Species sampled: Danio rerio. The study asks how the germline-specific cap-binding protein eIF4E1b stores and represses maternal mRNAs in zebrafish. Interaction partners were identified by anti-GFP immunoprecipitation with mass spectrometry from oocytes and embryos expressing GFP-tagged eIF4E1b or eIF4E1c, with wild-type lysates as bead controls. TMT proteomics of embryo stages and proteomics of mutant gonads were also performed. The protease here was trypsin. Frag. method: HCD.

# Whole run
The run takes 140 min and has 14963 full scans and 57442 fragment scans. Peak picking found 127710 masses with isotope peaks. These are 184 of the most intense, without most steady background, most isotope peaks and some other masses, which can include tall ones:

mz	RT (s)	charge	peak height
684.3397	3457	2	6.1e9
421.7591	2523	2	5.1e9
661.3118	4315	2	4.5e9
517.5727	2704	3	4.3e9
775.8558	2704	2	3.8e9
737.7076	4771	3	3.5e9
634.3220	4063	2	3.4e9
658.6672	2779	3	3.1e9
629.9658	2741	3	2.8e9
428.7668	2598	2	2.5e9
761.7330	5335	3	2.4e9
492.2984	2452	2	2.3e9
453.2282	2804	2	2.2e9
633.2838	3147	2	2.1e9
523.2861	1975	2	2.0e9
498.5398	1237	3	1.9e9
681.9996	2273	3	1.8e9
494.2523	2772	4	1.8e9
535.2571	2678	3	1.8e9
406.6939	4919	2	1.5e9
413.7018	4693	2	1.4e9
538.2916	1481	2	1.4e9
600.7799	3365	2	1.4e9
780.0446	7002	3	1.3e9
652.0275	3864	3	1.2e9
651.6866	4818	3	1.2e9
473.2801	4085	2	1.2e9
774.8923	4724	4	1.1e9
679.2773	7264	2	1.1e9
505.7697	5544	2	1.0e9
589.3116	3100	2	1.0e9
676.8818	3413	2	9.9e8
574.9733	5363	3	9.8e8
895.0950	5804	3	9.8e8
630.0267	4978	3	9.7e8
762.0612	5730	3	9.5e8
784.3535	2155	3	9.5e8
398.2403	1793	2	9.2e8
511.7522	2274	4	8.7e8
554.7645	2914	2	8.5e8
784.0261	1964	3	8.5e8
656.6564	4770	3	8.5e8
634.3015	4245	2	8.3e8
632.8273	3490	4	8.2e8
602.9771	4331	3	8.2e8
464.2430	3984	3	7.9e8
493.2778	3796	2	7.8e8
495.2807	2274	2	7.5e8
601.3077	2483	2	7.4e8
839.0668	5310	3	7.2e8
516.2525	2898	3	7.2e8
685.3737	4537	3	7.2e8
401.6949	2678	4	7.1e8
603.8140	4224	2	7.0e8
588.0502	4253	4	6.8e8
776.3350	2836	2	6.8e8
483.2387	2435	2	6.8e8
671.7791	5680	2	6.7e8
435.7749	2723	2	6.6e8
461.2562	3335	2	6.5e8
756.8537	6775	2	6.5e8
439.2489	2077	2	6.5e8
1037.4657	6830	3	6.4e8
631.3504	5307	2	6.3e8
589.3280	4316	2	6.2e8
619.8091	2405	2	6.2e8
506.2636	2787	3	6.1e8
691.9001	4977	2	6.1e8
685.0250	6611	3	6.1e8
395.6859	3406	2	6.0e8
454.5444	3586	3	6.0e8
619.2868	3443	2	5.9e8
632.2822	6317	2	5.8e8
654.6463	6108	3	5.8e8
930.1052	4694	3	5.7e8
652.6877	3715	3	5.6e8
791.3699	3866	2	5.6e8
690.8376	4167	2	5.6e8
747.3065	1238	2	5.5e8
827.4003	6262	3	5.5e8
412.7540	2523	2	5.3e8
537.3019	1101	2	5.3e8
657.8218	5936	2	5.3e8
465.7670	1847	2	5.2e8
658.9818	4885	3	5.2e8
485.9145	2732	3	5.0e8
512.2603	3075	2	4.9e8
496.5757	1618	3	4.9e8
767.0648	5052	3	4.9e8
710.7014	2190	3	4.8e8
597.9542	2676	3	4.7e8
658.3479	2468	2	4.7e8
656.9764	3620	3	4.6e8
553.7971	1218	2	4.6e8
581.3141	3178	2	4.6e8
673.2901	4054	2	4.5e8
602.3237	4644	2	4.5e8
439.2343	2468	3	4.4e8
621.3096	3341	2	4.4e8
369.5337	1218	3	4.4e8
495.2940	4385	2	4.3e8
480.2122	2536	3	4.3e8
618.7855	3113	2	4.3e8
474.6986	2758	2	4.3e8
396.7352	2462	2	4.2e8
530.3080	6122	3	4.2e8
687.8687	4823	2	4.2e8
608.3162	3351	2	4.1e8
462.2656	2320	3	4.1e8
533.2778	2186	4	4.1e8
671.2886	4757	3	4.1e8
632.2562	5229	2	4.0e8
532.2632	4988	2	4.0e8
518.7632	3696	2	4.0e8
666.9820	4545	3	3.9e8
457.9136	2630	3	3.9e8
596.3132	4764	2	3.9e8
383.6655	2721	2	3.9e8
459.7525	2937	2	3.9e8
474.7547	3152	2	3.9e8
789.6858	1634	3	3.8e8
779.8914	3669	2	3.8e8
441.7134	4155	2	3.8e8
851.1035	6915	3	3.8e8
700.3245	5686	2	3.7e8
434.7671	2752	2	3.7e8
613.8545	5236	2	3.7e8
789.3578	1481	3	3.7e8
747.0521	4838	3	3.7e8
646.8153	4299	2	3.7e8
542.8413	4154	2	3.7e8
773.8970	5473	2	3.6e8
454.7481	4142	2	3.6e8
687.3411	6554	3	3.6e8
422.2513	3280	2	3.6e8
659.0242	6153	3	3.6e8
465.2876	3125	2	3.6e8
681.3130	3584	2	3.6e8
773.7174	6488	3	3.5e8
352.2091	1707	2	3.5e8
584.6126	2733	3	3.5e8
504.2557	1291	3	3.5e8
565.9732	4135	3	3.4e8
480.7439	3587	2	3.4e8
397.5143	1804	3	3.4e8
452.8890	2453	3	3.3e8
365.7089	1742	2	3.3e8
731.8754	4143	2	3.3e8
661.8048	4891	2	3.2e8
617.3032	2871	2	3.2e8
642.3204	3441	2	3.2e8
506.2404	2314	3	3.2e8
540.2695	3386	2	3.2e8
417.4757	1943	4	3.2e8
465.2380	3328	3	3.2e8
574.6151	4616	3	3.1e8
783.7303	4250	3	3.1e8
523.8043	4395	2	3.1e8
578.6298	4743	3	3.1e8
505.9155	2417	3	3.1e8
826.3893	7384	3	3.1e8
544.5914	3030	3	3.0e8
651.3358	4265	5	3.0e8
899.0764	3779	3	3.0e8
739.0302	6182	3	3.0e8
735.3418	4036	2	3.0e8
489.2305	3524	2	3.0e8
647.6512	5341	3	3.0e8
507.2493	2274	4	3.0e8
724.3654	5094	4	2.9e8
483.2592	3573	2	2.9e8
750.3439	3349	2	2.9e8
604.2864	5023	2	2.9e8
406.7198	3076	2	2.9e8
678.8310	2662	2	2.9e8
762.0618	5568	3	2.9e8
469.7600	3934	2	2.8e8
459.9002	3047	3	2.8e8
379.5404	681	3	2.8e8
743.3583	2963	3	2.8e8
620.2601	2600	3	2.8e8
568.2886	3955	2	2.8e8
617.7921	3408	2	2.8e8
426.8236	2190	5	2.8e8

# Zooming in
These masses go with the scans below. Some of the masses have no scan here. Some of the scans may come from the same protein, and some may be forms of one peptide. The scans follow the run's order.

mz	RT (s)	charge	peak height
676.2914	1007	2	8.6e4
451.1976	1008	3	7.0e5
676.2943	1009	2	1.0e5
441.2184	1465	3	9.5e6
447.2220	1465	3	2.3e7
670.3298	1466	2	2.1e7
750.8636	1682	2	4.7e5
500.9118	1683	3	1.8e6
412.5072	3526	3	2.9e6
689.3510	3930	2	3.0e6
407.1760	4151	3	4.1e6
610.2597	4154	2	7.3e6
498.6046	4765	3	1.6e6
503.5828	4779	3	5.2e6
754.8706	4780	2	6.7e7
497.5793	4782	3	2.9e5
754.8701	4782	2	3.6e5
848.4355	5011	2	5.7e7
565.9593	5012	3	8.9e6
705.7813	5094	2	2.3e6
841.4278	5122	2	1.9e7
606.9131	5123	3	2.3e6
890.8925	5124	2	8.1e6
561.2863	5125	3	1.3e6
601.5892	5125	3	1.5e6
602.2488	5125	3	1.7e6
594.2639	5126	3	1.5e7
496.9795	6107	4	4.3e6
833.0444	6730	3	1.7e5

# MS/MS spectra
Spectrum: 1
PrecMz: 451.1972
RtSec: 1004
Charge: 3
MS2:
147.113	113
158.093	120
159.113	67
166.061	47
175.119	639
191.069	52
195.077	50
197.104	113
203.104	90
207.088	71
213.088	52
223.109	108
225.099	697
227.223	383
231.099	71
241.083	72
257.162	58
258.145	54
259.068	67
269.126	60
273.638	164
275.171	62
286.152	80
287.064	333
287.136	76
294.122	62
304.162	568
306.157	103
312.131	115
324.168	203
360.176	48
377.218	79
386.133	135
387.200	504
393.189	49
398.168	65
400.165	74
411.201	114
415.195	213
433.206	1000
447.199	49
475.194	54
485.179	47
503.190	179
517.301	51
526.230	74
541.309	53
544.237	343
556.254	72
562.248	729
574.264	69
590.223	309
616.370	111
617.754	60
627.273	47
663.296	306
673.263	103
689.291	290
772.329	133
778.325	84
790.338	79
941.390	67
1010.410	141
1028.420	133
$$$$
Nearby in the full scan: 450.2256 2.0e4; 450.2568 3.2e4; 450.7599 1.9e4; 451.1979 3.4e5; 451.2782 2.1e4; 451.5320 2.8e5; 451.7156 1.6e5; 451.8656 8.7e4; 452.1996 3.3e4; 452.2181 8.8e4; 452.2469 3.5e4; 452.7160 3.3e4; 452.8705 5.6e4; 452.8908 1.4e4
Labelled peaks:
ion	m/z
y1	175.119
y2	304.162
y3	433.206
y4	562.248
y5	663.296
y6	778.325
y7	941.390
y8	1028.420
b3	324.168
b4	411.201
b5	574.264
b6	689.291
b7	790.338
y1-NH3	158.093
y2-H2O	286.152
y2-NH3	287.136
y3-H2O	415.195
y4-H2O	544.237
y8-H2O	1010.410
y10-H2O^2	617.754
b3-H2O	306.157
b4-H2O	393.189
b5-H2O	556.254
b7-H2O	772.329
a2	159.113
SH-CO internal	197.104
TE-CO internal	203.104
SH-H2O internal	207.088
TE-H2O internal	213.088
SH internal	225.099
TE internal	231.099
SHS-H2O internal	294.122
SHS internal	312.131
SHSY internal	475.194
HSYD internal	503.190
Proposed peptide: VSHSYDTEEER, 0.99
From: Melanoma cell adhesion molecule b isoform X1 (mcamb, A0A8M2B4F9)

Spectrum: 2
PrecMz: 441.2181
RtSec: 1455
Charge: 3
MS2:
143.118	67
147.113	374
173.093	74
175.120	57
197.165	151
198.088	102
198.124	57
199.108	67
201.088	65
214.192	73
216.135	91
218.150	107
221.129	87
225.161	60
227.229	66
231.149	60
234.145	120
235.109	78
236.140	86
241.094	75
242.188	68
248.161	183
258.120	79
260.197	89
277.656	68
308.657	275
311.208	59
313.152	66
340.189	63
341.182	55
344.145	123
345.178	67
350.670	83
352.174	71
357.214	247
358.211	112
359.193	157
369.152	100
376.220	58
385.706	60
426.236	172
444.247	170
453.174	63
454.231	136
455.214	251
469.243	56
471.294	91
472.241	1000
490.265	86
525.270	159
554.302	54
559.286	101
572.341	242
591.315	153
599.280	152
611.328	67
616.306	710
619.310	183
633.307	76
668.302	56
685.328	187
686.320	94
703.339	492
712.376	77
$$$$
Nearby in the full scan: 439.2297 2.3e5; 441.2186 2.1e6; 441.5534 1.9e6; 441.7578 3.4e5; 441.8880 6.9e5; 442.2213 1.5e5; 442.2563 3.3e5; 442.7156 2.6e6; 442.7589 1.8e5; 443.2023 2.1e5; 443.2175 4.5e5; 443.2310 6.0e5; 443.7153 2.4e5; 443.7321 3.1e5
Labelled peaks:
ion	m/z
y1	147.113
y2	248.161
y3	376.220
y4	490.265
y5	559.286
y6	616.306
y6^2	308.657
y7	703.339
y7^2	352.174
b2	242.188
b3	357.214
b4	472.241
b5	619.310
y3-H2O	358.211
y3-NH3	359.193
y6-NH3	599.280
y7-H2O	685.328
b2-NH3	225.161
b3-NH3	340.189
b4-H2O	454.231
b4-NH3	455.214
a2	214.192
a4	444.247
a5	591.315
FS internal	235.109
GS(-18.01)N internal	241.094
LDD internal	344.145
GS(-18.01)NQ internal	369.152
Proposed peptide: KLDDFSGS(-18.01)NQTK, 0.90
From: Thioredoxin (txna, Q7ZUI4)

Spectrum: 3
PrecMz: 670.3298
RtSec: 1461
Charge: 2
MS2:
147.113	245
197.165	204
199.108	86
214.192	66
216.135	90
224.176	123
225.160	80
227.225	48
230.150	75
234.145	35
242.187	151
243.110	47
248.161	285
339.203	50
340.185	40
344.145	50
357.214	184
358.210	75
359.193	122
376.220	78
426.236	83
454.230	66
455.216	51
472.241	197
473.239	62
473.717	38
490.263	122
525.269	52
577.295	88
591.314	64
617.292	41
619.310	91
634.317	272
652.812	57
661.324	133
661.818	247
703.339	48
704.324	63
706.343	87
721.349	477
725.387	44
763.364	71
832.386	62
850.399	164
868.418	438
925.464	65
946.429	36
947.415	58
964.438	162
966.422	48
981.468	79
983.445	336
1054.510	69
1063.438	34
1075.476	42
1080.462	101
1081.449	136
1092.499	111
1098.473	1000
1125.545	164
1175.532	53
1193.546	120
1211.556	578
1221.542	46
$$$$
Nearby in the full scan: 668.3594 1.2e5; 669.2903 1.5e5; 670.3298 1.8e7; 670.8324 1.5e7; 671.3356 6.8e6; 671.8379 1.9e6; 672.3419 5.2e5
Relative to scan 2, the neutral mass is about 18.01 Da heavier. Shared peaks include that scan's b2, b3, b4, b5, y1, y2, y3 and y4. Moved by the same mass: that scan's y5 to 577.295, y6 to 634.317, y7 to 721.349.
Labelled peaks:
ion	m/z
y1	147.113
y2	248.161
y3	376.220
y4	490.263
y5	577.295
y6	634.317
y7	721.349
y8	868.418
y9	983.445
y10	1098.473
y11	1211.556
b2	242.187
b3	357.214
b4	472.241
b5	619.310
b6	706.343
b7	763.364
b8	850.399
b9	964.438
b10	1092.499
b11	1193.546
y2-H2O	230.150
y3-H2O	358.210
y3-NH3	359.193
y4-NH3	473.239
y6-NH3	617.292
y7-H2O	703.339
y7-NH3	704.324
y9-NH3	966.422
y10-H2O	1080.462
y10-NH3	1081.449
b2-H2O	224.176
b2-NH3	225.160
b3-H2O	339.203
b3-NH3	340.185
b4-H2O	454.230
b4-NH3	455.216
b8-H2O	832.386
b9-H2O	946.429
b9-NH3	947.415
b9-H2O^2	473.717
b10-NH3	1075.476
b11-H2O	1175.532
a2	214.192
a5	591.314
p-H2O^2	661.324
p-NH3^2	661.818
NQ internal	243.110
LDD internal	344.145
Proposed peptide: KLDDFSGSNQTK, 0.99
From: Thioredoxin (txna, Q7ZUI4)
Further peaks fit a co-eluting peptide: SKAEAESLYQSK (2+, m/z 670.84): b2 216.135, y2 234.145, y4 525.269, y6 725.387, y8 925.464, y9 1054.510, y10 1125.545

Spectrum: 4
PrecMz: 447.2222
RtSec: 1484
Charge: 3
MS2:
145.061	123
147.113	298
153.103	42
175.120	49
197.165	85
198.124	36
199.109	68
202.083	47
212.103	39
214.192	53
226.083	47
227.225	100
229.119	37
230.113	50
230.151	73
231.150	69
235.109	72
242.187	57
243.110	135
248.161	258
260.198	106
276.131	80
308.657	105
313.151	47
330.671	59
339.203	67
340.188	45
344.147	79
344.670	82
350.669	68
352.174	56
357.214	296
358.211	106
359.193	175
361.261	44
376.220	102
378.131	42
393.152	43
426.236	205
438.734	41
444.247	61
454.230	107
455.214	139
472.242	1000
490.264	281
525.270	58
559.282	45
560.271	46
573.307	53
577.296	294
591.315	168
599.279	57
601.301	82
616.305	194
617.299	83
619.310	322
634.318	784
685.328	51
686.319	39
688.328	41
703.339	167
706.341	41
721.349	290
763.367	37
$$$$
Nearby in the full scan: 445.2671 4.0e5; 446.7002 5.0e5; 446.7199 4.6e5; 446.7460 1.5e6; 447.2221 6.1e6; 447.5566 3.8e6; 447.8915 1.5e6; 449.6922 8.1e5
The same neutral mass as scan 3, in a different charge state and at about the same time. Shared peaks include scan 3's b7, y1, y2, y3, y4, y5, y6 and y7.
Labelled peaks:
ion	m/z
y1	147.113
y2	248.161
y3	376.220
y4	490.264
y5	577.296
y6	634.318
y7	721.349
b2	242.187
b3	357.214
b4	472.242
b5	619.310
b6	706.341
b7	763.367
y2-H2O	230.151
y3-H2O	358.211
y3-NH3	359.193
y5-H2O	559.282
y5-NH3	560.271
y6-H2O	616.305
y6-H2O^2	308.657
y7-H2O	703.339
y7-H2O^2	352.174
b3-H2O	339.203
b3-NH3	340.188
b4-H2O	454.230
b4-NH3	455.214
b5-H2O	601.301
b6-H2O	688.328
b6-H2O^2	344.670
a2	214.192
a4	444.247
a5	591.315
SG internal	145.061
SN internal	202.083
QT-H2O internal	212.103
LD internal	229.119
QT internal	230.113
FS internal	235.109
NQ internal	243.110
LDD internal	344.147
DDF internal	378.131
Proposed peptide: KLDDFSGSNQTK, 0.99
From: Thioredoxin (txna, Q7ZUI4)

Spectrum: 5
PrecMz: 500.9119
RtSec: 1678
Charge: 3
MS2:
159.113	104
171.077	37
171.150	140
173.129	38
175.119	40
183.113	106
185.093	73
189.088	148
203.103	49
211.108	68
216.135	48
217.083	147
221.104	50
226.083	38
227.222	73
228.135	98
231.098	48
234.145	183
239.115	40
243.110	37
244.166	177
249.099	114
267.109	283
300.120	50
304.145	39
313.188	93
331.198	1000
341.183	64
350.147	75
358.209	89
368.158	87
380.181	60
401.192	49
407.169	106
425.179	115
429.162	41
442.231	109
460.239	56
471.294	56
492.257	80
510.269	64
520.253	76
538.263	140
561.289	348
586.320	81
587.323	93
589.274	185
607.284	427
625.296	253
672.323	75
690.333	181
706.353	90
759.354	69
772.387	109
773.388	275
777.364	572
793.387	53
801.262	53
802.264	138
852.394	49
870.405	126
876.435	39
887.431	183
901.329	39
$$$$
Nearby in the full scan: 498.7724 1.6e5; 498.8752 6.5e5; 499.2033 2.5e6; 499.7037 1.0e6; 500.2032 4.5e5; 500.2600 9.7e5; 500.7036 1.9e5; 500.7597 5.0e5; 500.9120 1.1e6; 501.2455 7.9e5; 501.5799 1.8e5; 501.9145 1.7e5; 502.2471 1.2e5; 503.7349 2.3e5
Labelled peaks:
ion	m/z
y2	234.145
y3	331.198
y4	460.239
y5	561.289
y6	690.333
y7	777.364
y8	876.435
b2	267.109
b3	368.158
b4	425.179
b5	538.263
b6	625.296
y2-H2O	216.135
y3-H2O	313.188
y4-H2O	442.231
y6-H2O	672.323
y7-H2O	759.354
y7-H2O^2	380.181
b2-H2O	249.099
b3-H2O	350.147
b4-H2O	407.169
b5-H2O	520.253
b6-H2O	607.284
b6-H2O^2	304.145
b7-H2O	706.353
b8-H2O	793.387
a2	239.115
a5	510.269
PS internal	185.093
SE-CO internal	189.088
ET-CO internal	203.103
SE internal	217.083
ET internal	231.098
Proposed peptide: EHTGISVSETEPSK, 0.99
From: Melanoma cell adhesion molecule b isoform X1 (mcamb, A0A8M2B4F9)
Further peaks fit a co-eluting peptide: LNGEDINPK (2+, m/z 500.26): b2 228.135, y2 244.166, y3 358.209, y4 471.294, y5 586.320, y7 772.387

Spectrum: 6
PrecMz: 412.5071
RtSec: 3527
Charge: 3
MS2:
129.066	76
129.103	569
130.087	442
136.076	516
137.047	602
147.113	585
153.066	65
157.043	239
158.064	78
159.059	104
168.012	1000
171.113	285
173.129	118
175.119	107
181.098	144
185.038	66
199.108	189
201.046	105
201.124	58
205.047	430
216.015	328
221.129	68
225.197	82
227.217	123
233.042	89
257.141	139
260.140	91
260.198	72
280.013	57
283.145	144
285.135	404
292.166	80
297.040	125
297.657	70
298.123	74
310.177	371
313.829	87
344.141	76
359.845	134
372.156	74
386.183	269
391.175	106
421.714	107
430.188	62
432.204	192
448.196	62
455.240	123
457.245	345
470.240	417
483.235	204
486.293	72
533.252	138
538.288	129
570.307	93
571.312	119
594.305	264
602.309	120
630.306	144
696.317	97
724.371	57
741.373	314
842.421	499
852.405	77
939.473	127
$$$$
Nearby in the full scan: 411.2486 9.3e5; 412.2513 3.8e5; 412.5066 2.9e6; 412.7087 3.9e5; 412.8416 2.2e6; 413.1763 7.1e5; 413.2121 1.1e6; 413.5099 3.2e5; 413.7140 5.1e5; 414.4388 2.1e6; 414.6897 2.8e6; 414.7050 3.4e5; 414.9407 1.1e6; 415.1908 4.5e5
Labelled peaks:
ion	m/z
y1	147.113
y2	310.177
y3	457.245
y4	594.305
y4^2	297.657
y5	741.373
y6	842.421
y6^2	421.714
y7	939.473
y7^2	470.240
y7^3	313.829
b2	297.040
y1-H2O	129.103
y1-NH3	130.087
y2-H2O	292.166
b2-CH4SO	233.042
p-CH4SO^3	391.175
TFH internal	386.183
FHF internal	432.204
HFY internal	448.196
PTFH internal	483.235
TFHF internal	533.252
PTFHF internal	630.306
imm Y	136.076
Proposed peptide: C[+45.9877]M[+15.9949]PTFHFYK, 0.90
From: Thioredoxin (txna, Q7ZUI4)

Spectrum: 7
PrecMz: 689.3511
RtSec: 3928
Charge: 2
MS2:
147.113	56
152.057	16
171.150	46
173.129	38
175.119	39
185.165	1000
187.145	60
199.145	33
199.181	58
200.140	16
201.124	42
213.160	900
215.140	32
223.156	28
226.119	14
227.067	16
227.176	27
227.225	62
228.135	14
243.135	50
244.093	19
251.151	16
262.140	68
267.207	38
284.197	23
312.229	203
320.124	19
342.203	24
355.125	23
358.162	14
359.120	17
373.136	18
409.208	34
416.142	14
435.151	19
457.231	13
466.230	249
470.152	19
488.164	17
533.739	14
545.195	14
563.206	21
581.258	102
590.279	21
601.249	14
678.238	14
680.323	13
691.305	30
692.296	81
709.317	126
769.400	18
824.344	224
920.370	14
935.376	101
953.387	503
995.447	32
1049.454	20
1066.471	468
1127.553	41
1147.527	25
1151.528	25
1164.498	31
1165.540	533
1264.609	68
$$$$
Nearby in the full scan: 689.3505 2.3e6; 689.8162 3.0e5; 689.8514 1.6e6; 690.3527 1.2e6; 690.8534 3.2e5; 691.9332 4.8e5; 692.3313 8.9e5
Labelled peaks:
ion	m/z
y1	147.113
y2	262.140
y3	409.208
y4	466.230
y5	581.258
y6	709.317
y7	824.344
y8	953.387
y9	1066.471
y9^2	533.739
y10	1165.540
y11	1264.609
b2	213.160
b3	312.229
y6-H2O	691.305
y6-NH3	692.296
y8-H2O	935.376
y9-NH3	1049.454
y10-H2O	1147.527
a2	185.165
VV-CO internal	171.150
VV internal	199.145
IE-CO internal	215.140
IE internal	243.135
DQ internal	244.093
DGF internal	320.124
VIE internal	342.203
EDQ-H2O internal	355.125
IED internal	358.162
DQD internal	359.120
EDQ internal	373.136
DQDG internal	416.142
DGFD internal	435.151
VIED internal	457.231
EDQD internal	488.164
Proposed peptide: IVVIEDQDGFDK, 0.99
From: Thioredoxin (txna, Q7ZUI4)

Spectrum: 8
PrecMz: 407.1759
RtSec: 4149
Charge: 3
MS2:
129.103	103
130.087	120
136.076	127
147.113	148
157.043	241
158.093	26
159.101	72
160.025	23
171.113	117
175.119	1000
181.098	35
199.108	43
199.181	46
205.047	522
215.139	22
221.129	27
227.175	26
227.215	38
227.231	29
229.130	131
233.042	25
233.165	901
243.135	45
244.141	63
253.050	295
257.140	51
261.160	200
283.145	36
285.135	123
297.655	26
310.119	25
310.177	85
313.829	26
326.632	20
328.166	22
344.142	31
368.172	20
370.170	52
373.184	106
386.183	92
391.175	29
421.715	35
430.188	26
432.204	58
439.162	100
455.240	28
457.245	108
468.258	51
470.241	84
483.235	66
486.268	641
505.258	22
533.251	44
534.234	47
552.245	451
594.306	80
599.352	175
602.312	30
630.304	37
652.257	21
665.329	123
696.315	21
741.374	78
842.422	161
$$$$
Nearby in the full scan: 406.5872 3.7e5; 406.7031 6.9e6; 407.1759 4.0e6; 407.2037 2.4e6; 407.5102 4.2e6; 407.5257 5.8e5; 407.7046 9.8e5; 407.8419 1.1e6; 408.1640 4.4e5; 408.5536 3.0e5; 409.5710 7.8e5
Relative to scan 6, the neutral mass is about 15.99 Da lighter. The peaks in common include that scan's y3, y4, y4^2, y5, y6, y6^2, y7^2 and y7^3.
Labelled peaks:
ion	m/z
y1	147.113
y2	310.177
y3	457.245
y4	594.306
y4^2	297.655
y5	741.374
y6	842.422
y6^2	421.715
y7^2	470.241
y7^3	313.829
y1-H2O	129.103
y1-NH3	130.087
a2	253.050
imm Y	136.076
Proposed peptide: C[+45.9877]MPTFHFYK, 0.90
From: Thioredoxin (txna, Q7ZUI4)

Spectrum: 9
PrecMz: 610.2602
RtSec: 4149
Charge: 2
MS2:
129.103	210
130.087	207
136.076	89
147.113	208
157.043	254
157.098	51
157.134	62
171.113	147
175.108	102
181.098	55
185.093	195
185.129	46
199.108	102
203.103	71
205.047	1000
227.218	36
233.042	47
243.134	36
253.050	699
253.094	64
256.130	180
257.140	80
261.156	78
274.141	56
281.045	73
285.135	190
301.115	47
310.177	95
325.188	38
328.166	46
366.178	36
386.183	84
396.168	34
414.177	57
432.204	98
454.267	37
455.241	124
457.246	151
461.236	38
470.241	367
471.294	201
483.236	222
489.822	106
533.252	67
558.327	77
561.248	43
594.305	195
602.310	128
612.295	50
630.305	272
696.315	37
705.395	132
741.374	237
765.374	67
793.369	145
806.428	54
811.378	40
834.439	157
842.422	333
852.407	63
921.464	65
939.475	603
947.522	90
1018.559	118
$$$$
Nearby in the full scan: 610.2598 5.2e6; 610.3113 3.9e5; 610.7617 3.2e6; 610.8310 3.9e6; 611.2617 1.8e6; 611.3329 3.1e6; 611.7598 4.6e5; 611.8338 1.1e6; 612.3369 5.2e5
The same neutral mass as scan 8, at another charge and at about the same time. Shared peaks include scan 8's y1, y2, y3, y4, y5, y6 and y7^2.
Labelled peaks:
ion	m/z
y1	147.113
y2	310.177
y3	457.246
y4	594.305
y5	741.374
y6	842.422
y7	939.475
y7^2	470.241
b2	281.045
y1-H2O	129.103
y1-NH3	130.087
y7-H2O	921.464
y7-H2O^2	461.236
a2	253.050
TFH internal	386.183
FHF internal	432.204
PTFH internal	483.236
TFHF internal	533.252
PTFHF internal	630.305
PTFHFY internal	793.369
imm Y	136.076
Proposed peptide: C[+45.9877]MPTFHFYK, 0.90
From: Thioredoxin (txna, Q7ZUI4)
Further peaks fit a co-eluting peptide: TTALEFSPLNK (2+, m/z 610.83): b2 203.103, y2 261.156, b3 274.141, y4 471.294, y5 558.327, y6 705.395, y7 834.439, y8 947.522, y9 1018.559

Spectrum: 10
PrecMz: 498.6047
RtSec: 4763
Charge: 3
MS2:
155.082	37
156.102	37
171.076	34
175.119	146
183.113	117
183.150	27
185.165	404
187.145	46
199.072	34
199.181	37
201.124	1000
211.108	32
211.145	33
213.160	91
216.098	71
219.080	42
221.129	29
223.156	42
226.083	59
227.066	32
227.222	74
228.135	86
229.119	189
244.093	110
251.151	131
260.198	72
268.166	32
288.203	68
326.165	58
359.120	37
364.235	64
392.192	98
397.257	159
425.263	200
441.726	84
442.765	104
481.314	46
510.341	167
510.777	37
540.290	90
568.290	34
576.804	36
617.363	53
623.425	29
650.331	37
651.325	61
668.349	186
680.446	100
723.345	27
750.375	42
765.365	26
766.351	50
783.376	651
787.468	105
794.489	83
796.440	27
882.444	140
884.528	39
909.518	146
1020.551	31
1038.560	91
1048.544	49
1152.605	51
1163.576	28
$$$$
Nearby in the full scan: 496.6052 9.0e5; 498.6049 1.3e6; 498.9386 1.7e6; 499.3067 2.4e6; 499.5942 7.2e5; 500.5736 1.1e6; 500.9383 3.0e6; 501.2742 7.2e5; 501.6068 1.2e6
Labelled peaks:
ion	m/z
y2	260.198
y3	397.257
y4	510.341
y5	623.425
y6	680.446
y7	794.489
y8	909.518
y9	1038.560
y10	1152.605
y10^2	576.804
b2	229.119
y9-H2O	1020.551
y9-H2O^2	510.777
y10-NH3^2	568.290
b2-H2O	211.108
a2	201.124
NED internal	359.120
ILH internal	364.235
Proposed peptide: DLINEDNGILHLK, 0.99
From: Melanoma cell adhesion molecule b isoform X1 (mcamb, A0A8M2B4F9)

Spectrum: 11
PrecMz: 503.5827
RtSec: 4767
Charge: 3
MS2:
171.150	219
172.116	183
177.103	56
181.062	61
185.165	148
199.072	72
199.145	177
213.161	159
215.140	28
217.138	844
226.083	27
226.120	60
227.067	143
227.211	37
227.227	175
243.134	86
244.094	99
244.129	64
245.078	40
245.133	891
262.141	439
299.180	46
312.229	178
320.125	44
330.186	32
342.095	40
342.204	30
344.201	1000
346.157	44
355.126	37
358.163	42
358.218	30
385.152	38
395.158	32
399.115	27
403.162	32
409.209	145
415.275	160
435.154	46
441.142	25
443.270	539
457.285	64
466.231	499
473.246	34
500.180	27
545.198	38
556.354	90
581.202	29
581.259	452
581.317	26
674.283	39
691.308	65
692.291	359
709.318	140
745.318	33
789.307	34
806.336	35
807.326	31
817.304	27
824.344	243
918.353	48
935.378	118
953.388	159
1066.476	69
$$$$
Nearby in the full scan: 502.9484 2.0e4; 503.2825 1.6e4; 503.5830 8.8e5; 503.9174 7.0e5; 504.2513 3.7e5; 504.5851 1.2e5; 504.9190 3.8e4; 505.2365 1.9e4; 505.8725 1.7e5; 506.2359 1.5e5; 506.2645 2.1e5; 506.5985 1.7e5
Against scan 7, the neutral mass is about 131.04 Da heavier. Recurring here: that scan's y2, y3, y4, y5, y6, y7, y8 and y9. Shifted by that mass: that scan's b2 to 344.201 (b3 here), b3 to 443.270 (b4 here).
Labelled peaks:
ion	m/z
y2	262.141
y3	409.209
y4	466.231
y5	581.259
y6	709.318
y7	824.344
y8	953.388
y9	1066.476
b2	245.133
b3	344.201
b4	443.270
b5	556.354
y2-H2O	244.129
y6-H2O	691.308
y6-NH3	692.291
y6-H2O^2	346.157
y7-H2O	806.336
y8-H2O	935.378
a2	217.138
a4	415.275
VV-CO internal	171.150
IV-CO internal	185.165
VV internal	199.145
IV internal	213.161
IE-CO internal	215.140
ED-H2O internal	227.067
IE internal	243.134
DQ internal	244.094
ED internal	245.078
IVV internal	312.229
DGF internal	320.125
VIE internal	342.204
IED internal	358.163
DGFD internal	435.154
Proposed peptide: MIVVIEDQDGFDK, 0.99
From: Thioredoxin (txna, Q7ZUI4)

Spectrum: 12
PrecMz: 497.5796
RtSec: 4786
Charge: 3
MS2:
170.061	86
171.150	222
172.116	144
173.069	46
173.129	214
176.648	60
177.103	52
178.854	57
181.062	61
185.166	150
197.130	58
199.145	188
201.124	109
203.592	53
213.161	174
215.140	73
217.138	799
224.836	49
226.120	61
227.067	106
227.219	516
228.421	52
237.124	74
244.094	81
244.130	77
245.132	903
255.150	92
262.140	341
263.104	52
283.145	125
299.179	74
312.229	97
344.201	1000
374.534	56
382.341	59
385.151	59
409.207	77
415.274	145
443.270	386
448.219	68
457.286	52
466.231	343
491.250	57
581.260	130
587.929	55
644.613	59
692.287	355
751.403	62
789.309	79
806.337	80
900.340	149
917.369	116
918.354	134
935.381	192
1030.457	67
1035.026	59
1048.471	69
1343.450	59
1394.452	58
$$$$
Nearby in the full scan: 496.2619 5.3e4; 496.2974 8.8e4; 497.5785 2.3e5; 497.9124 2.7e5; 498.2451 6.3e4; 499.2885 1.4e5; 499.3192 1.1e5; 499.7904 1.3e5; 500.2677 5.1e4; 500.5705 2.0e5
Compared with scan 11, this peptide measures about 18.01 Da lighter. Shared peaks include that scan's b2, b3, b4, y2, y3, y4 and y5. Moved by the same mass: that scan's y7 to 806.337, y8 to 935.381, y9 to 1048.471.
Labelled peaks:
ion	m/z
y2	262.140
y3	409.207
y4	466.231
y5	581.260
y7	806.337
y8	935.381
y9	1048.471
b2	245.132
b3	344.201
b4	443.270
y2-H2O	244.130
y4-H2O	448.219
y6-NH3	692.287
y7-NH3	789.309
y8-H2O	917.369
y8-NH3	918.354
y9-H2O	1030.457
a2	217.138
a4	415.274
VV-CO internal	171.150
IV-CO internal	185.166
VV internal	199.145
IV internal	213.161
ED(-18.01) internal	227.067
QD internal	244.094
FD internal	263.104
IVV internal	312.229
Proposed peptide: MIVVIED(-18.01)QDGFDK, 0.85 or MIVVIE(-18.01)DQDGFDK, 0.05
Positional isomers that this scan does not fully resolve.
From: Thioredoxin (txna, Q7ZUI4)

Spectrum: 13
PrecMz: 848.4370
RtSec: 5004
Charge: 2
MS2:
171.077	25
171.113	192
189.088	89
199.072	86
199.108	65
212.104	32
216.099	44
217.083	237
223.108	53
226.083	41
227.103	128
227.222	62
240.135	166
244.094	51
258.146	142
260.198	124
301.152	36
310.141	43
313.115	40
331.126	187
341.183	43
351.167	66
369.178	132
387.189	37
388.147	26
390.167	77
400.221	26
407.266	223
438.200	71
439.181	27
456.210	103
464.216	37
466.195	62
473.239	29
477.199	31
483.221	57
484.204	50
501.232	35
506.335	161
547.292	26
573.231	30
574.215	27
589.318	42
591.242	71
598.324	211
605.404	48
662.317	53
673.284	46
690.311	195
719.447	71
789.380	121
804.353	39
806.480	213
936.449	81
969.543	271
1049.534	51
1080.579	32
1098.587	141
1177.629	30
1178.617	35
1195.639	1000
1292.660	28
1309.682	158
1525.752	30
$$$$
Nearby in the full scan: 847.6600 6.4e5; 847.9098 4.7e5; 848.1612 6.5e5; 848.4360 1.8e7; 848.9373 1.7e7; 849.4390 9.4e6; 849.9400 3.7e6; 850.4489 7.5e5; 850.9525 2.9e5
Labelled peaks: no assignments
Proposed peptide: no confident match

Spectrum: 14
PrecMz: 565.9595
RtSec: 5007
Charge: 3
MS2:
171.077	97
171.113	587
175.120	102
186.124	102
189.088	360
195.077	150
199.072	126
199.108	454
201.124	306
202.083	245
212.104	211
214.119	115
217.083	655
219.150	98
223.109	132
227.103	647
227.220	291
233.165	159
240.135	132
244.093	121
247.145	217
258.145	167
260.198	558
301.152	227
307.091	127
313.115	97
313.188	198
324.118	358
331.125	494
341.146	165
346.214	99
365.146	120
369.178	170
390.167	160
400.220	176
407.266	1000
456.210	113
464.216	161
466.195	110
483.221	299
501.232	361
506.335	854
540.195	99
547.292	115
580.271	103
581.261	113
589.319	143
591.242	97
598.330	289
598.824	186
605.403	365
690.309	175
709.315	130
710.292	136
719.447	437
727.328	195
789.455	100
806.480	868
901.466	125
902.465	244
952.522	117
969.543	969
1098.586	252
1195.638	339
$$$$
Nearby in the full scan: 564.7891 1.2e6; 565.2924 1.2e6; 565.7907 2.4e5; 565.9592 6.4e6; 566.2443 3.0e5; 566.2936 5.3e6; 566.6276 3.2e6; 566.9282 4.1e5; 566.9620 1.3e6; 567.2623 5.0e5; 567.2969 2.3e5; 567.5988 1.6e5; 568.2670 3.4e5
Labelled peaks: no assignments
Proposed peptide: no confident match

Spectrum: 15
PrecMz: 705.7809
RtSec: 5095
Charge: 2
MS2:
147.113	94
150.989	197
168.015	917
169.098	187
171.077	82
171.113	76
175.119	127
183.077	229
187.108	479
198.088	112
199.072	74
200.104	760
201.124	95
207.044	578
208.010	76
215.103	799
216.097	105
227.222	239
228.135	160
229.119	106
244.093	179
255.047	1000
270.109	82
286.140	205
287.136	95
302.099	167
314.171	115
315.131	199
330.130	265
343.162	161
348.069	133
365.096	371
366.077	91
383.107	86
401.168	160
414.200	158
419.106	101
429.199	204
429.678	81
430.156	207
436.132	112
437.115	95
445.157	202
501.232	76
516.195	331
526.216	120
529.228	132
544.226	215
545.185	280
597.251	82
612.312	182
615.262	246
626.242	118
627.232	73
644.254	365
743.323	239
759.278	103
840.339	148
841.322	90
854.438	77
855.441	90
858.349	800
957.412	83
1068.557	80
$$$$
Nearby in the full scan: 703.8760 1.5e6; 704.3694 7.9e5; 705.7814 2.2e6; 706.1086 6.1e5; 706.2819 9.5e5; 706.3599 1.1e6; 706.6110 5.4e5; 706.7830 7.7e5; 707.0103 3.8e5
Labelled peaks:
ion	m/z
y1	168.015
y2	255.047
y3	383.107
b2	215.103
b3	314.171
b4	429.199
b5	544.226
b6	615.262
b7	743.323
b8	858.349
b9	957.412
y3-H2O	365.096
y3-NH3	366.077
y4-H2O	436.132
y4-NH3	437.115
b5-H2O	526.216
b6-H2O	597.251
b8-H2O	840.339
b8-NH3	841.322
a2	187.108
VA internal	171.113
QS-H2O internal	198.088
AQ internal	200.104
QS internal	216.097
QD internal	244.093
DVA internal	286.140
AQS internal	287.136
DDA internal	302.099
DAQ internal	315.131
DVD internal	330.130
QDV internal	343.162
VDDA internal	401.168
AQDV internal	414.200
DDAQ internal	430.156
DVDD internal	445.157
Proposed peptide: VDVDDAQDVAQSC[+45.9877], 0.90
From: Thioredoxin (txna, Q7ZUI4)

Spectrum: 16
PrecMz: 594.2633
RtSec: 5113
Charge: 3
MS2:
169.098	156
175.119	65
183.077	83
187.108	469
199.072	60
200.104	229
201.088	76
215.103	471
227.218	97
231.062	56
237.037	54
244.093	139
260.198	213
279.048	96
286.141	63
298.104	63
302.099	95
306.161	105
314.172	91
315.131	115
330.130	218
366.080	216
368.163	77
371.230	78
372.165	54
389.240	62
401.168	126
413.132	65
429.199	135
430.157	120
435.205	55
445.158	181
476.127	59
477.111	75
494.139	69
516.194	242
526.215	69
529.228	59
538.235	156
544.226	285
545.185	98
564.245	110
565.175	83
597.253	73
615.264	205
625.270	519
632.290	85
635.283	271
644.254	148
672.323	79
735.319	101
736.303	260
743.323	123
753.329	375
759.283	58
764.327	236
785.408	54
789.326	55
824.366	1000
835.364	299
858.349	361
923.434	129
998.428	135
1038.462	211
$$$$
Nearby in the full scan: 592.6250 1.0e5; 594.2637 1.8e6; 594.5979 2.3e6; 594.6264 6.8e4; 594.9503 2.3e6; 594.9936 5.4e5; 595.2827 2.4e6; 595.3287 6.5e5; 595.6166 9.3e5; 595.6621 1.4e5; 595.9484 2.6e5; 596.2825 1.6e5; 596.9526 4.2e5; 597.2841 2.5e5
Against scan 15, the neutral mass is about 370.22 Da heavier. Recurring here: that scan's b2, b3, b4, b5, b6, b7 and b8. Shifted by that mass: that scan's y1 to 538.235 (y4 here), y2 to 625.270 (y5 here), y3 to 753.329 (y6 here).
Labelled peaks:
ion	m/z
y2	260.198
y3	389.240
y4	538.235
y5	625.270
y6	753.329
y7	824.366
y8	923.434
y9	1038.462
b2	215.103
b3	314.172
b4	429.199
b5	544.226
b6	615.264
b7	743.323
b8	858.349
y3-H2O	371.230
y6-H2O	735.319
y6-NH3	736.303
y6-H2O^2	368.163
b5-H2O	526.215
b6-H2O	597.253
a2	187.108
AQ internal	200.104
DD internal	231.062
SC[+45.9877] internal	237.037
QD internal	244.093
C[+45.9877]E internal	279.048
DVA internal	286.141
DDA internal	302.099
DAQ internal	315.131
DVD internal	330.130
SC[+45.9877]E internal	366.080
VDDA internal	401.168
DDAQ internal	430.157
DVDD internal	445.158
QSC[+45.9877]E internal	494.139
Proposed peptide: VDVDDAQDVAQSC[+45.9877]EIK, 0.90
From: Thioredoxin (txna, Q7ZUI4)

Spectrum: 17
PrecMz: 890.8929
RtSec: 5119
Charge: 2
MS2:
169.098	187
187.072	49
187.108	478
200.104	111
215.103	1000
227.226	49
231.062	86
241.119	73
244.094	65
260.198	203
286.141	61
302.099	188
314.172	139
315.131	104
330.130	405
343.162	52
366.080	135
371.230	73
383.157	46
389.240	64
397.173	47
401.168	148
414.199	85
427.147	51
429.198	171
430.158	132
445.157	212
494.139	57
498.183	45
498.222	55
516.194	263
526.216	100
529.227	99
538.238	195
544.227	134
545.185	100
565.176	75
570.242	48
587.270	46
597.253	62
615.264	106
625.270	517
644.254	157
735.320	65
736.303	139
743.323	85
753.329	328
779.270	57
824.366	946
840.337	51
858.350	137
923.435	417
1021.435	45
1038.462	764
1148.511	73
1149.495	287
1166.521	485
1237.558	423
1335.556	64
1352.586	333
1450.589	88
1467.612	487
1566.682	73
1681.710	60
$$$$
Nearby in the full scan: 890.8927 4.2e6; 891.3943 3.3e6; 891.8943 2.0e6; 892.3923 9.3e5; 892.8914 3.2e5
The same neutral mass as scan 16, in a different charge state and at about the same time. Recurring here: scan 16's y2, y3, y4, y5, y6, y7, y8 and y9.
Labelled peaks:
ion	m/z
y2	260.198
y3	389.240
y4	538.238
y5	625.270
y6	753.329
y7	824.366
y8	923.435
y9	1038.462
y10	1166.521
y11	1237.558
y12	1352.586
y13	1467.612
y14	1566.682
y15	1681.710
b2	215.103
b3	314.172
b4	429.198
b5	544.227
b6	615.264
b7	743.323
b8	858.350
y3-H2O	371.230
y6-H2O	735.320
y6-NH3	736.303
y9-NH3	1021.435
y10-H2O	1148.511
y10-NH3	1149.495
y12-NH3	1335.556
y13-NH3	1450.589
b5-H2O	526.216
b6-H2O	597.253
b8-H2O	840.337
a2	187.108
a6	587.270
DA internal	187.072
AQ internal	200.104
DD internal	231.062
QD internal	244.094
DVA internal	286.141
DDA internal	302.099
DAQ internal	315.131
DVD internal	330.130
QDV internal	343.162
SC[+45.9877]E internal	366.080
VDDA internal	401.168
AQDV internal	414.199
DDAQ internal	430.158
DVDD internal	445.157
QSC[+45.9877]E internal	494.139
Proposed peptide: VDVDDAQDVAQSC[+45.9877]EIK, 0.90
From: Thioredoxin (txna, Q7ZUI4)

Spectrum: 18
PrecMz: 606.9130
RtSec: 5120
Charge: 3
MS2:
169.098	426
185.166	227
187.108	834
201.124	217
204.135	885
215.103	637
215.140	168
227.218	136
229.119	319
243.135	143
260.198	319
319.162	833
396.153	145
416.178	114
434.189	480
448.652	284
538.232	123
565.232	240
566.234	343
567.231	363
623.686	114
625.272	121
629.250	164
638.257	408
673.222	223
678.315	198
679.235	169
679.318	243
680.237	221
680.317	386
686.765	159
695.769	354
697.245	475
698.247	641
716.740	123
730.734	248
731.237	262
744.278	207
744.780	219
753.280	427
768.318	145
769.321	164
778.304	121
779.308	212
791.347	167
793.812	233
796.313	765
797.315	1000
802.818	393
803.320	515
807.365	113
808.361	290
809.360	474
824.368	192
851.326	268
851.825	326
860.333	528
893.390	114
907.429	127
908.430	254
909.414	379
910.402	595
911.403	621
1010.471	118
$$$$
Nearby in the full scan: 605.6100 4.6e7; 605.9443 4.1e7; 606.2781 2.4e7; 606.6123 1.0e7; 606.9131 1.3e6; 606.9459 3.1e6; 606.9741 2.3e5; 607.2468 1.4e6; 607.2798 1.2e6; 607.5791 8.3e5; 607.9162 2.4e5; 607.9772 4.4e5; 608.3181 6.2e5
Labelled peaks:
ion	m/z
y2	260.198
y5	625.272
y7	824.368
y11^2	638.257
y12^2	695.769
y13^2	753.280
y14^2	802.818
y15^2	860.333
b2	215.103
y11-H2O^2	629.250
y12-H2O^2	686.765
y13-H2O^2	744.278
y14-H2O^2	793.812
y15-H2O^2	851.326
y15-NH3^2	851.825
a2	187.108
y13-H2O^2 isotope	744.780
y14^2 isotope	803.320
Proposed peptide: VDVDDAQDVAQSC(+45.99)EIK with a calcium ion in place of two protons (+37.947 Da); the site is not settled, 0.40
From: Thioredoxin (txna, Q7ZUI4), if the peptide is right

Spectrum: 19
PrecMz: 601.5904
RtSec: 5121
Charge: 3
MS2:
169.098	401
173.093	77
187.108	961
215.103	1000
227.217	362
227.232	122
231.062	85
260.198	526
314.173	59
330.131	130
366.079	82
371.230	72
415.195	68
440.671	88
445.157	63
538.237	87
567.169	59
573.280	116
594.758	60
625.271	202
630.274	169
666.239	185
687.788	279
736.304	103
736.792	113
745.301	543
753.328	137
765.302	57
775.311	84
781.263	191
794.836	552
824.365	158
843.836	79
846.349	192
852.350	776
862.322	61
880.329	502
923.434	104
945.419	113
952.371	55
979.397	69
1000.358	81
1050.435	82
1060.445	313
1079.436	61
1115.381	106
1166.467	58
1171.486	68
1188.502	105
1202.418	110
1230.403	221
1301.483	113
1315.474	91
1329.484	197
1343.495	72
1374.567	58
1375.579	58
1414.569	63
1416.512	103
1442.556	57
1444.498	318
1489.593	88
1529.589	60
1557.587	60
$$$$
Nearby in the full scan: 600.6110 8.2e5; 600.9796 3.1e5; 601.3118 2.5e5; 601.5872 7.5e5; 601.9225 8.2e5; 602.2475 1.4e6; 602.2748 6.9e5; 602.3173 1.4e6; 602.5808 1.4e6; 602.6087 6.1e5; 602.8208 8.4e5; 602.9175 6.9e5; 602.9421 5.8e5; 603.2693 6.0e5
Labelled peaks:
ion	m/z
y2	260.198
y4	538.237
y5	625.271
y6	753.328
y7	824.365
y8	923.434
y9	1060.445
y10	1188.502
y10^2	594.758
y11^2	630.274
y12	1374.567
y12^2	687.788
y13	1489.593
y13^2	745.301
y14^2	794.836
y15^2	852.350
b2	215.103
b3	314.173
b8	880.329
b9	979.397
b10	1050.435
y3-H2O	371.230
y6-NH3	736.304
y10-NH3	1171.486
y13-NH3^2	736.792
y15-NH3^2	843.836
b8-H2O	862.322
a2	187.108
DD internal	231.062
DVD internal	330.131
SC[+45.9877]E internal	366.079
DVDD internal	445.157
y12 isotope	1375.579
Proposed peptide: VDVDDAQDVAQSC(+45.99)EIK plus a sodium ion in place of a proton (+21.982 Da), site not determined, 0.40
From: Thioredoxin (txna, Q7ZUI4), if the peptide is right

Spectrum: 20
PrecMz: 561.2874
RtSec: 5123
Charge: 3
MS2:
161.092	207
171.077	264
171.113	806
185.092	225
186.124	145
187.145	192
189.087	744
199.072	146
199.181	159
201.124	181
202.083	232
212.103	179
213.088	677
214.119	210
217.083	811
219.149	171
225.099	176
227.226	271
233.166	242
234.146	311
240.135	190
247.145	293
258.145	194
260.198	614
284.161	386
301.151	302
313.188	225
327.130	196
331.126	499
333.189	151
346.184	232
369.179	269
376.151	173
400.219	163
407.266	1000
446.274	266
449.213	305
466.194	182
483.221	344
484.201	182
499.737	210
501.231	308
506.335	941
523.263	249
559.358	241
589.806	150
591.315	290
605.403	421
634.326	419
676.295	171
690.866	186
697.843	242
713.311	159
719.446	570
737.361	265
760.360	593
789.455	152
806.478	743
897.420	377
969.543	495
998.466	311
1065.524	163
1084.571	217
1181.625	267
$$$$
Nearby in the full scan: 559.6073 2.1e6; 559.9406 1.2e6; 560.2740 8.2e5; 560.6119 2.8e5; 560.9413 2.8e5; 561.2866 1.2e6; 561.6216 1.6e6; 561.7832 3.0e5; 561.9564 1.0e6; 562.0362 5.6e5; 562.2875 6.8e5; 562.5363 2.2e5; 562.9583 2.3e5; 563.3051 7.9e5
Labelled peaks:
ion	m/z
y2	260.198
y3	407.266
y4	506.335
y5	605.403
y6	719.446
y7	806.478
y8	969.543
y9	1084.571
y10	1181.625
y10^2	591.315
b2	171.113
b3	258.145
b5	501.231
b7	713.311
y7-NH3	789.455
b3-H2O	240.135
b4-H2O	369.179
b5-H2O	483.221
b5-NH3	484.201
SNV internal	301.151
NVV internal	313.188
NPD internal	327.130
SEN internal	331.126
PDY internal	376.151
SNVV internal	400.219
PDYSNV internal	676.295
Proposed peptide: GLSENPDYSNVVFLK, 0.99
From: Thioredoxin (txna, Q7ZUI4)

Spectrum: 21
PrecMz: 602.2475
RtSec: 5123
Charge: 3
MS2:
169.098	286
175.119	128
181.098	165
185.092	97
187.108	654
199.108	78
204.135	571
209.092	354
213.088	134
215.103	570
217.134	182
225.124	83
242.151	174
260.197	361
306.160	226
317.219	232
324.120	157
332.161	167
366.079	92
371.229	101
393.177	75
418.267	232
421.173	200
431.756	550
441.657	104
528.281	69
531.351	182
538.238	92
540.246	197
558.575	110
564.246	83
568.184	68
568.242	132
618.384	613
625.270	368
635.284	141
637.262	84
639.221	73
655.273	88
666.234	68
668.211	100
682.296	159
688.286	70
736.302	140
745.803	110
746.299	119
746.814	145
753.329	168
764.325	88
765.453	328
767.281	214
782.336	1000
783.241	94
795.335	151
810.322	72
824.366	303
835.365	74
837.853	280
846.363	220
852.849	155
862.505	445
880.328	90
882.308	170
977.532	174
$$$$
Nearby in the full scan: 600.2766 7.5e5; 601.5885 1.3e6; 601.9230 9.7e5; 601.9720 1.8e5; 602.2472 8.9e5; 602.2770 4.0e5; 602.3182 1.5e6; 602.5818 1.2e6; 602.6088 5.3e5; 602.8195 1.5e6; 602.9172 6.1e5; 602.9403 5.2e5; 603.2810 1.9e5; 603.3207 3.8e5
Labelled peaks:
ion	m/z
y2	260.197
y4	538.238
y5	625.270
y6	753.329
y7	824.366
b2	215.103
b5	568.184
b6	639.221
b7	767.281
b8	882.308
y3-H2O	371.229
y6-NH3	736.302
a2	187.108
SC[+45.9877]E internal	366.079
Proposed peptide: VDVDDAQDVAQSC(+45.99)EIK and an aluminium ion in place of three protons (+23.958 Da), position not fixed by the fragments, 0.40
From: Thioredoxin (txna, Q7ZUI4), if the peptide is right

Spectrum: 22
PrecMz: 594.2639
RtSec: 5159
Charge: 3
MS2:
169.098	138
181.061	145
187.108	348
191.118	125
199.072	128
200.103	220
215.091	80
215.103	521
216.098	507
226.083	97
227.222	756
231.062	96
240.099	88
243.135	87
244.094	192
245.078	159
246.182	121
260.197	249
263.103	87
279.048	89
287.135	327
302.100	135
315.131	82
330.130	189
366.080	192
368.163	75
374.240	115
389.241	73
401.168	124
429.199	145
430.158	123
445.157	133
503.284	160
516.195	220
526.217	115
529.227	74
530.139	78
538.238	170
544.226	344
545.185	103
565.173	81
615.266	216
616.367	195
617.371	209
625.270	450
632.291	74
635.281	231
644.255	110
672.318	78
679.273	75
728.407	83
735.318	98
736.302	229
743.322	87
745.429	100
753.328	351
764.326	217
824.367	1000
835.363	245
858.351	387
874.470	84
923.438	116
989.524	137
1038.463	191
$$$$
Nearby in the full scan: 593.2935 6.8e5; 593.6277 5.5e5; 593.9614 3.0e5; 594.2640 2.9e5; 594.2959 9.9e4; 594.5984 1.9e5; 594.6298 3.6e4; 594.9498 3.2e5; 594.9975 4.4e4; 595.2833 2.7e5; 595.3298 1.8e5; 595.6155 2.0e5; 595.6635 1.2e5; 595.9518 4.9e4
Same neutral mass as scan 17, in a different charge state. Shared peaks include scan 17's y2, y3, y4, y5, y6, y7, y8 and y9.
Labelled peaks:
ion	m/z
y2	260.197
y3	389.241
y4	538.238
y5	625.270
y6	753.328
y7	824.367
y8	923.438
y9	1038.463
b2	215.103
b4	429.199
b5	544.226
b6	615.266
b7	743.322
b8	858.351
y6-H2O	735.318
y6-NH3	736.302
y6-H2O^2	368.163
b5-H2O	526.217
a2	187.108
AQ internal	200.103
QS internal	216.098
DD internal	231.062
EI internal	243.135
QD internal	244.094
C[+45.9877]E internal	279.048
AQS internal	287.135
DDA internal	302.100
DAQ internal	315.131
DVD internal	330.130
SC[+45.9877]E internal	366.080
VDDA internal	401.168
DDAQ internal	430.158
DVDD internal	445.157
Proposed peptide: VDVDDAQDVAQSC[+45.9877]EIK, 0.90
From: Thioredoxin (txna, Q7ZUI4)

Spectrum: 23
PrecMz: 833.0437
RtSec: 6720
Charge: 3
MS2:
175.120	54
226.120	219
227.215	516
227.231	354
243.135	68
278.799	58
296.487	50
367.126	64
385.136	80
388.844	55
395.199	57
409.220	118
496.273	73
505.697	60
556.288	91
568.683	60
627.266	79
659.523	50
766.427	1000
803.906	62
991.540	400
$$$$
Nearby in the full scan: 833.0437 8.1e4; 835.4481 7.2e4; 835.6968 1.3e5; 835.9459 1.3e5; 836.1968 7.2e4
Labelled peaks:
ion	m/z
y1	175.120
y3	409.220
y4	556.288
y6	766.427
y8	991.540
y8^2	496.273
b4-H2O	385.136
b6-H2O	627.266
PQ internal	226.120
LE internal	243.135
Proposed peptide: EGDTLELQC[+45.9877]EGNGNPQPIFSFR, 0.60
From: Melanoma cell adhesion molecule b isoform X1 (mcamb, A0A8M2B4F9), if the peptide is right

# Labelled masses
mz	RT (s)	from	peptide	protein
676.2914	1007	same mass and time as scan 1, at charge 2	VSHSYDTEEER	mcamb
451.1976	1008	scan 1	VSHSYDTEEER	mcamb
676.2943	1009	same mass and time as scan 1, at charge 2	VSHSYDTEEER	mcamb
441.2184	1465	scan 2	KLDDFSGS(-18.01)NQTK	txna
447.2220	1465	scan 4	KLDDFSGSNQTK	txna
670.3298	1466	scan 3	KLDDFSGSNQTK	txna
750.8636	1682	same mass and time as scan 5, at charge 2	EHTGISVSETEPSK	mcamb
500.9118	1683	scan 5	EHTGISVSETEPSK	mcamb
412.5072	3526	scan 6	C[+45.9877]M[+15.9949]PTFHFYK	txna
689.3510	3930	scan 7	IVVIEDQDGFDK	txna
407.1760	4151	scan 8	C[+45.9877]MPTFHFYK	txna
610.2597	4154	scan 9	C[+45.9877]MPTFHFYK	txna
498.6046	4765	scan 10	DLINEDNGILHLK	mcamb
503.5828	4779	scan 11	MIVVIEDQDGFDK	txna
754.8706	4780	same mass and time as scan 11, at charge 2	MIVVIEDQDGFDK	txna
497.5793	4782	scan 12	MIVVIED(-18.01)QDGFDK (site uncertain)	txna
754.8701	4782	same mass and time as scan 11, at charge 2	MIVVIEDQDGFDK	txna
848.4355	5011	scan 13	unknown	-
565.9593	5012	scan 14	unknown	-
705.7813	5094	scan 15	VDVDDAQDVAQSC[+45.9877]	txna
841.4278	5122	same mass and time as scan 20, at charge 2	GLSENPDYSNVVFLK	txna
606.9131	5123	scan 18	VDVDDAQDVAQSC(+45.99)EIK plus a calcium ion in place of two protons (+37.947 Da), site not determined (only a guess)	txna, if the peptide is right
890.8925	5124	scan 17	VDVDDAQDVAQSC[+45.9877]EIK	txna
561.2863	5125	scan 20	GLSENPDYSNVVFLK	txna
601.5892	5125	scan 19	VDVDDAQDVAQSC(+45.99)EIK with a sodium ion in place of a proton (+21.982 Da) (unlocalised) (only a guess)	txna, if the peptide is right
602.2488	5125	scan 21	VDVDDAQDVAQSC(+45.99)EIK plus an aluminium ion in place of three protons (+23.958 Da), site not determined (only a guess)	txna, if the peptide is right
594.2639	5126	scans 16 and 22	VDVDDAQDVAQSC[+45.9877]EIK	txna
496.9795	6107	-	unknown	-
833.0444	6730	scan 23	EGDTLELQC[+45.9877]EGNGNPQPIFSFR (uncertain)	mcamb, if the peptide is right

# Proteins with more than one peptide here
- Scans 1, 5 and 10: 3 peptides of Melanoma cell adhesion molecule b isoform X1 (mcamb, A0A8M2B4F9). These scans cover residues 91-101, 151-164 and 298-310 of its 630 residues. Scan 23 may belong here too.
- Scans 2, 3, 4, 6, 7, 8, 9, 11, 12, 15, 16, 17, 20 and 22: 7 peptides of Thioredoxin (txna, Q7ZUI4). These scans cover residues 1-13, 44-83 and 87-98 of its 108 residues. Scans 18, 19 and 21 may belong here too.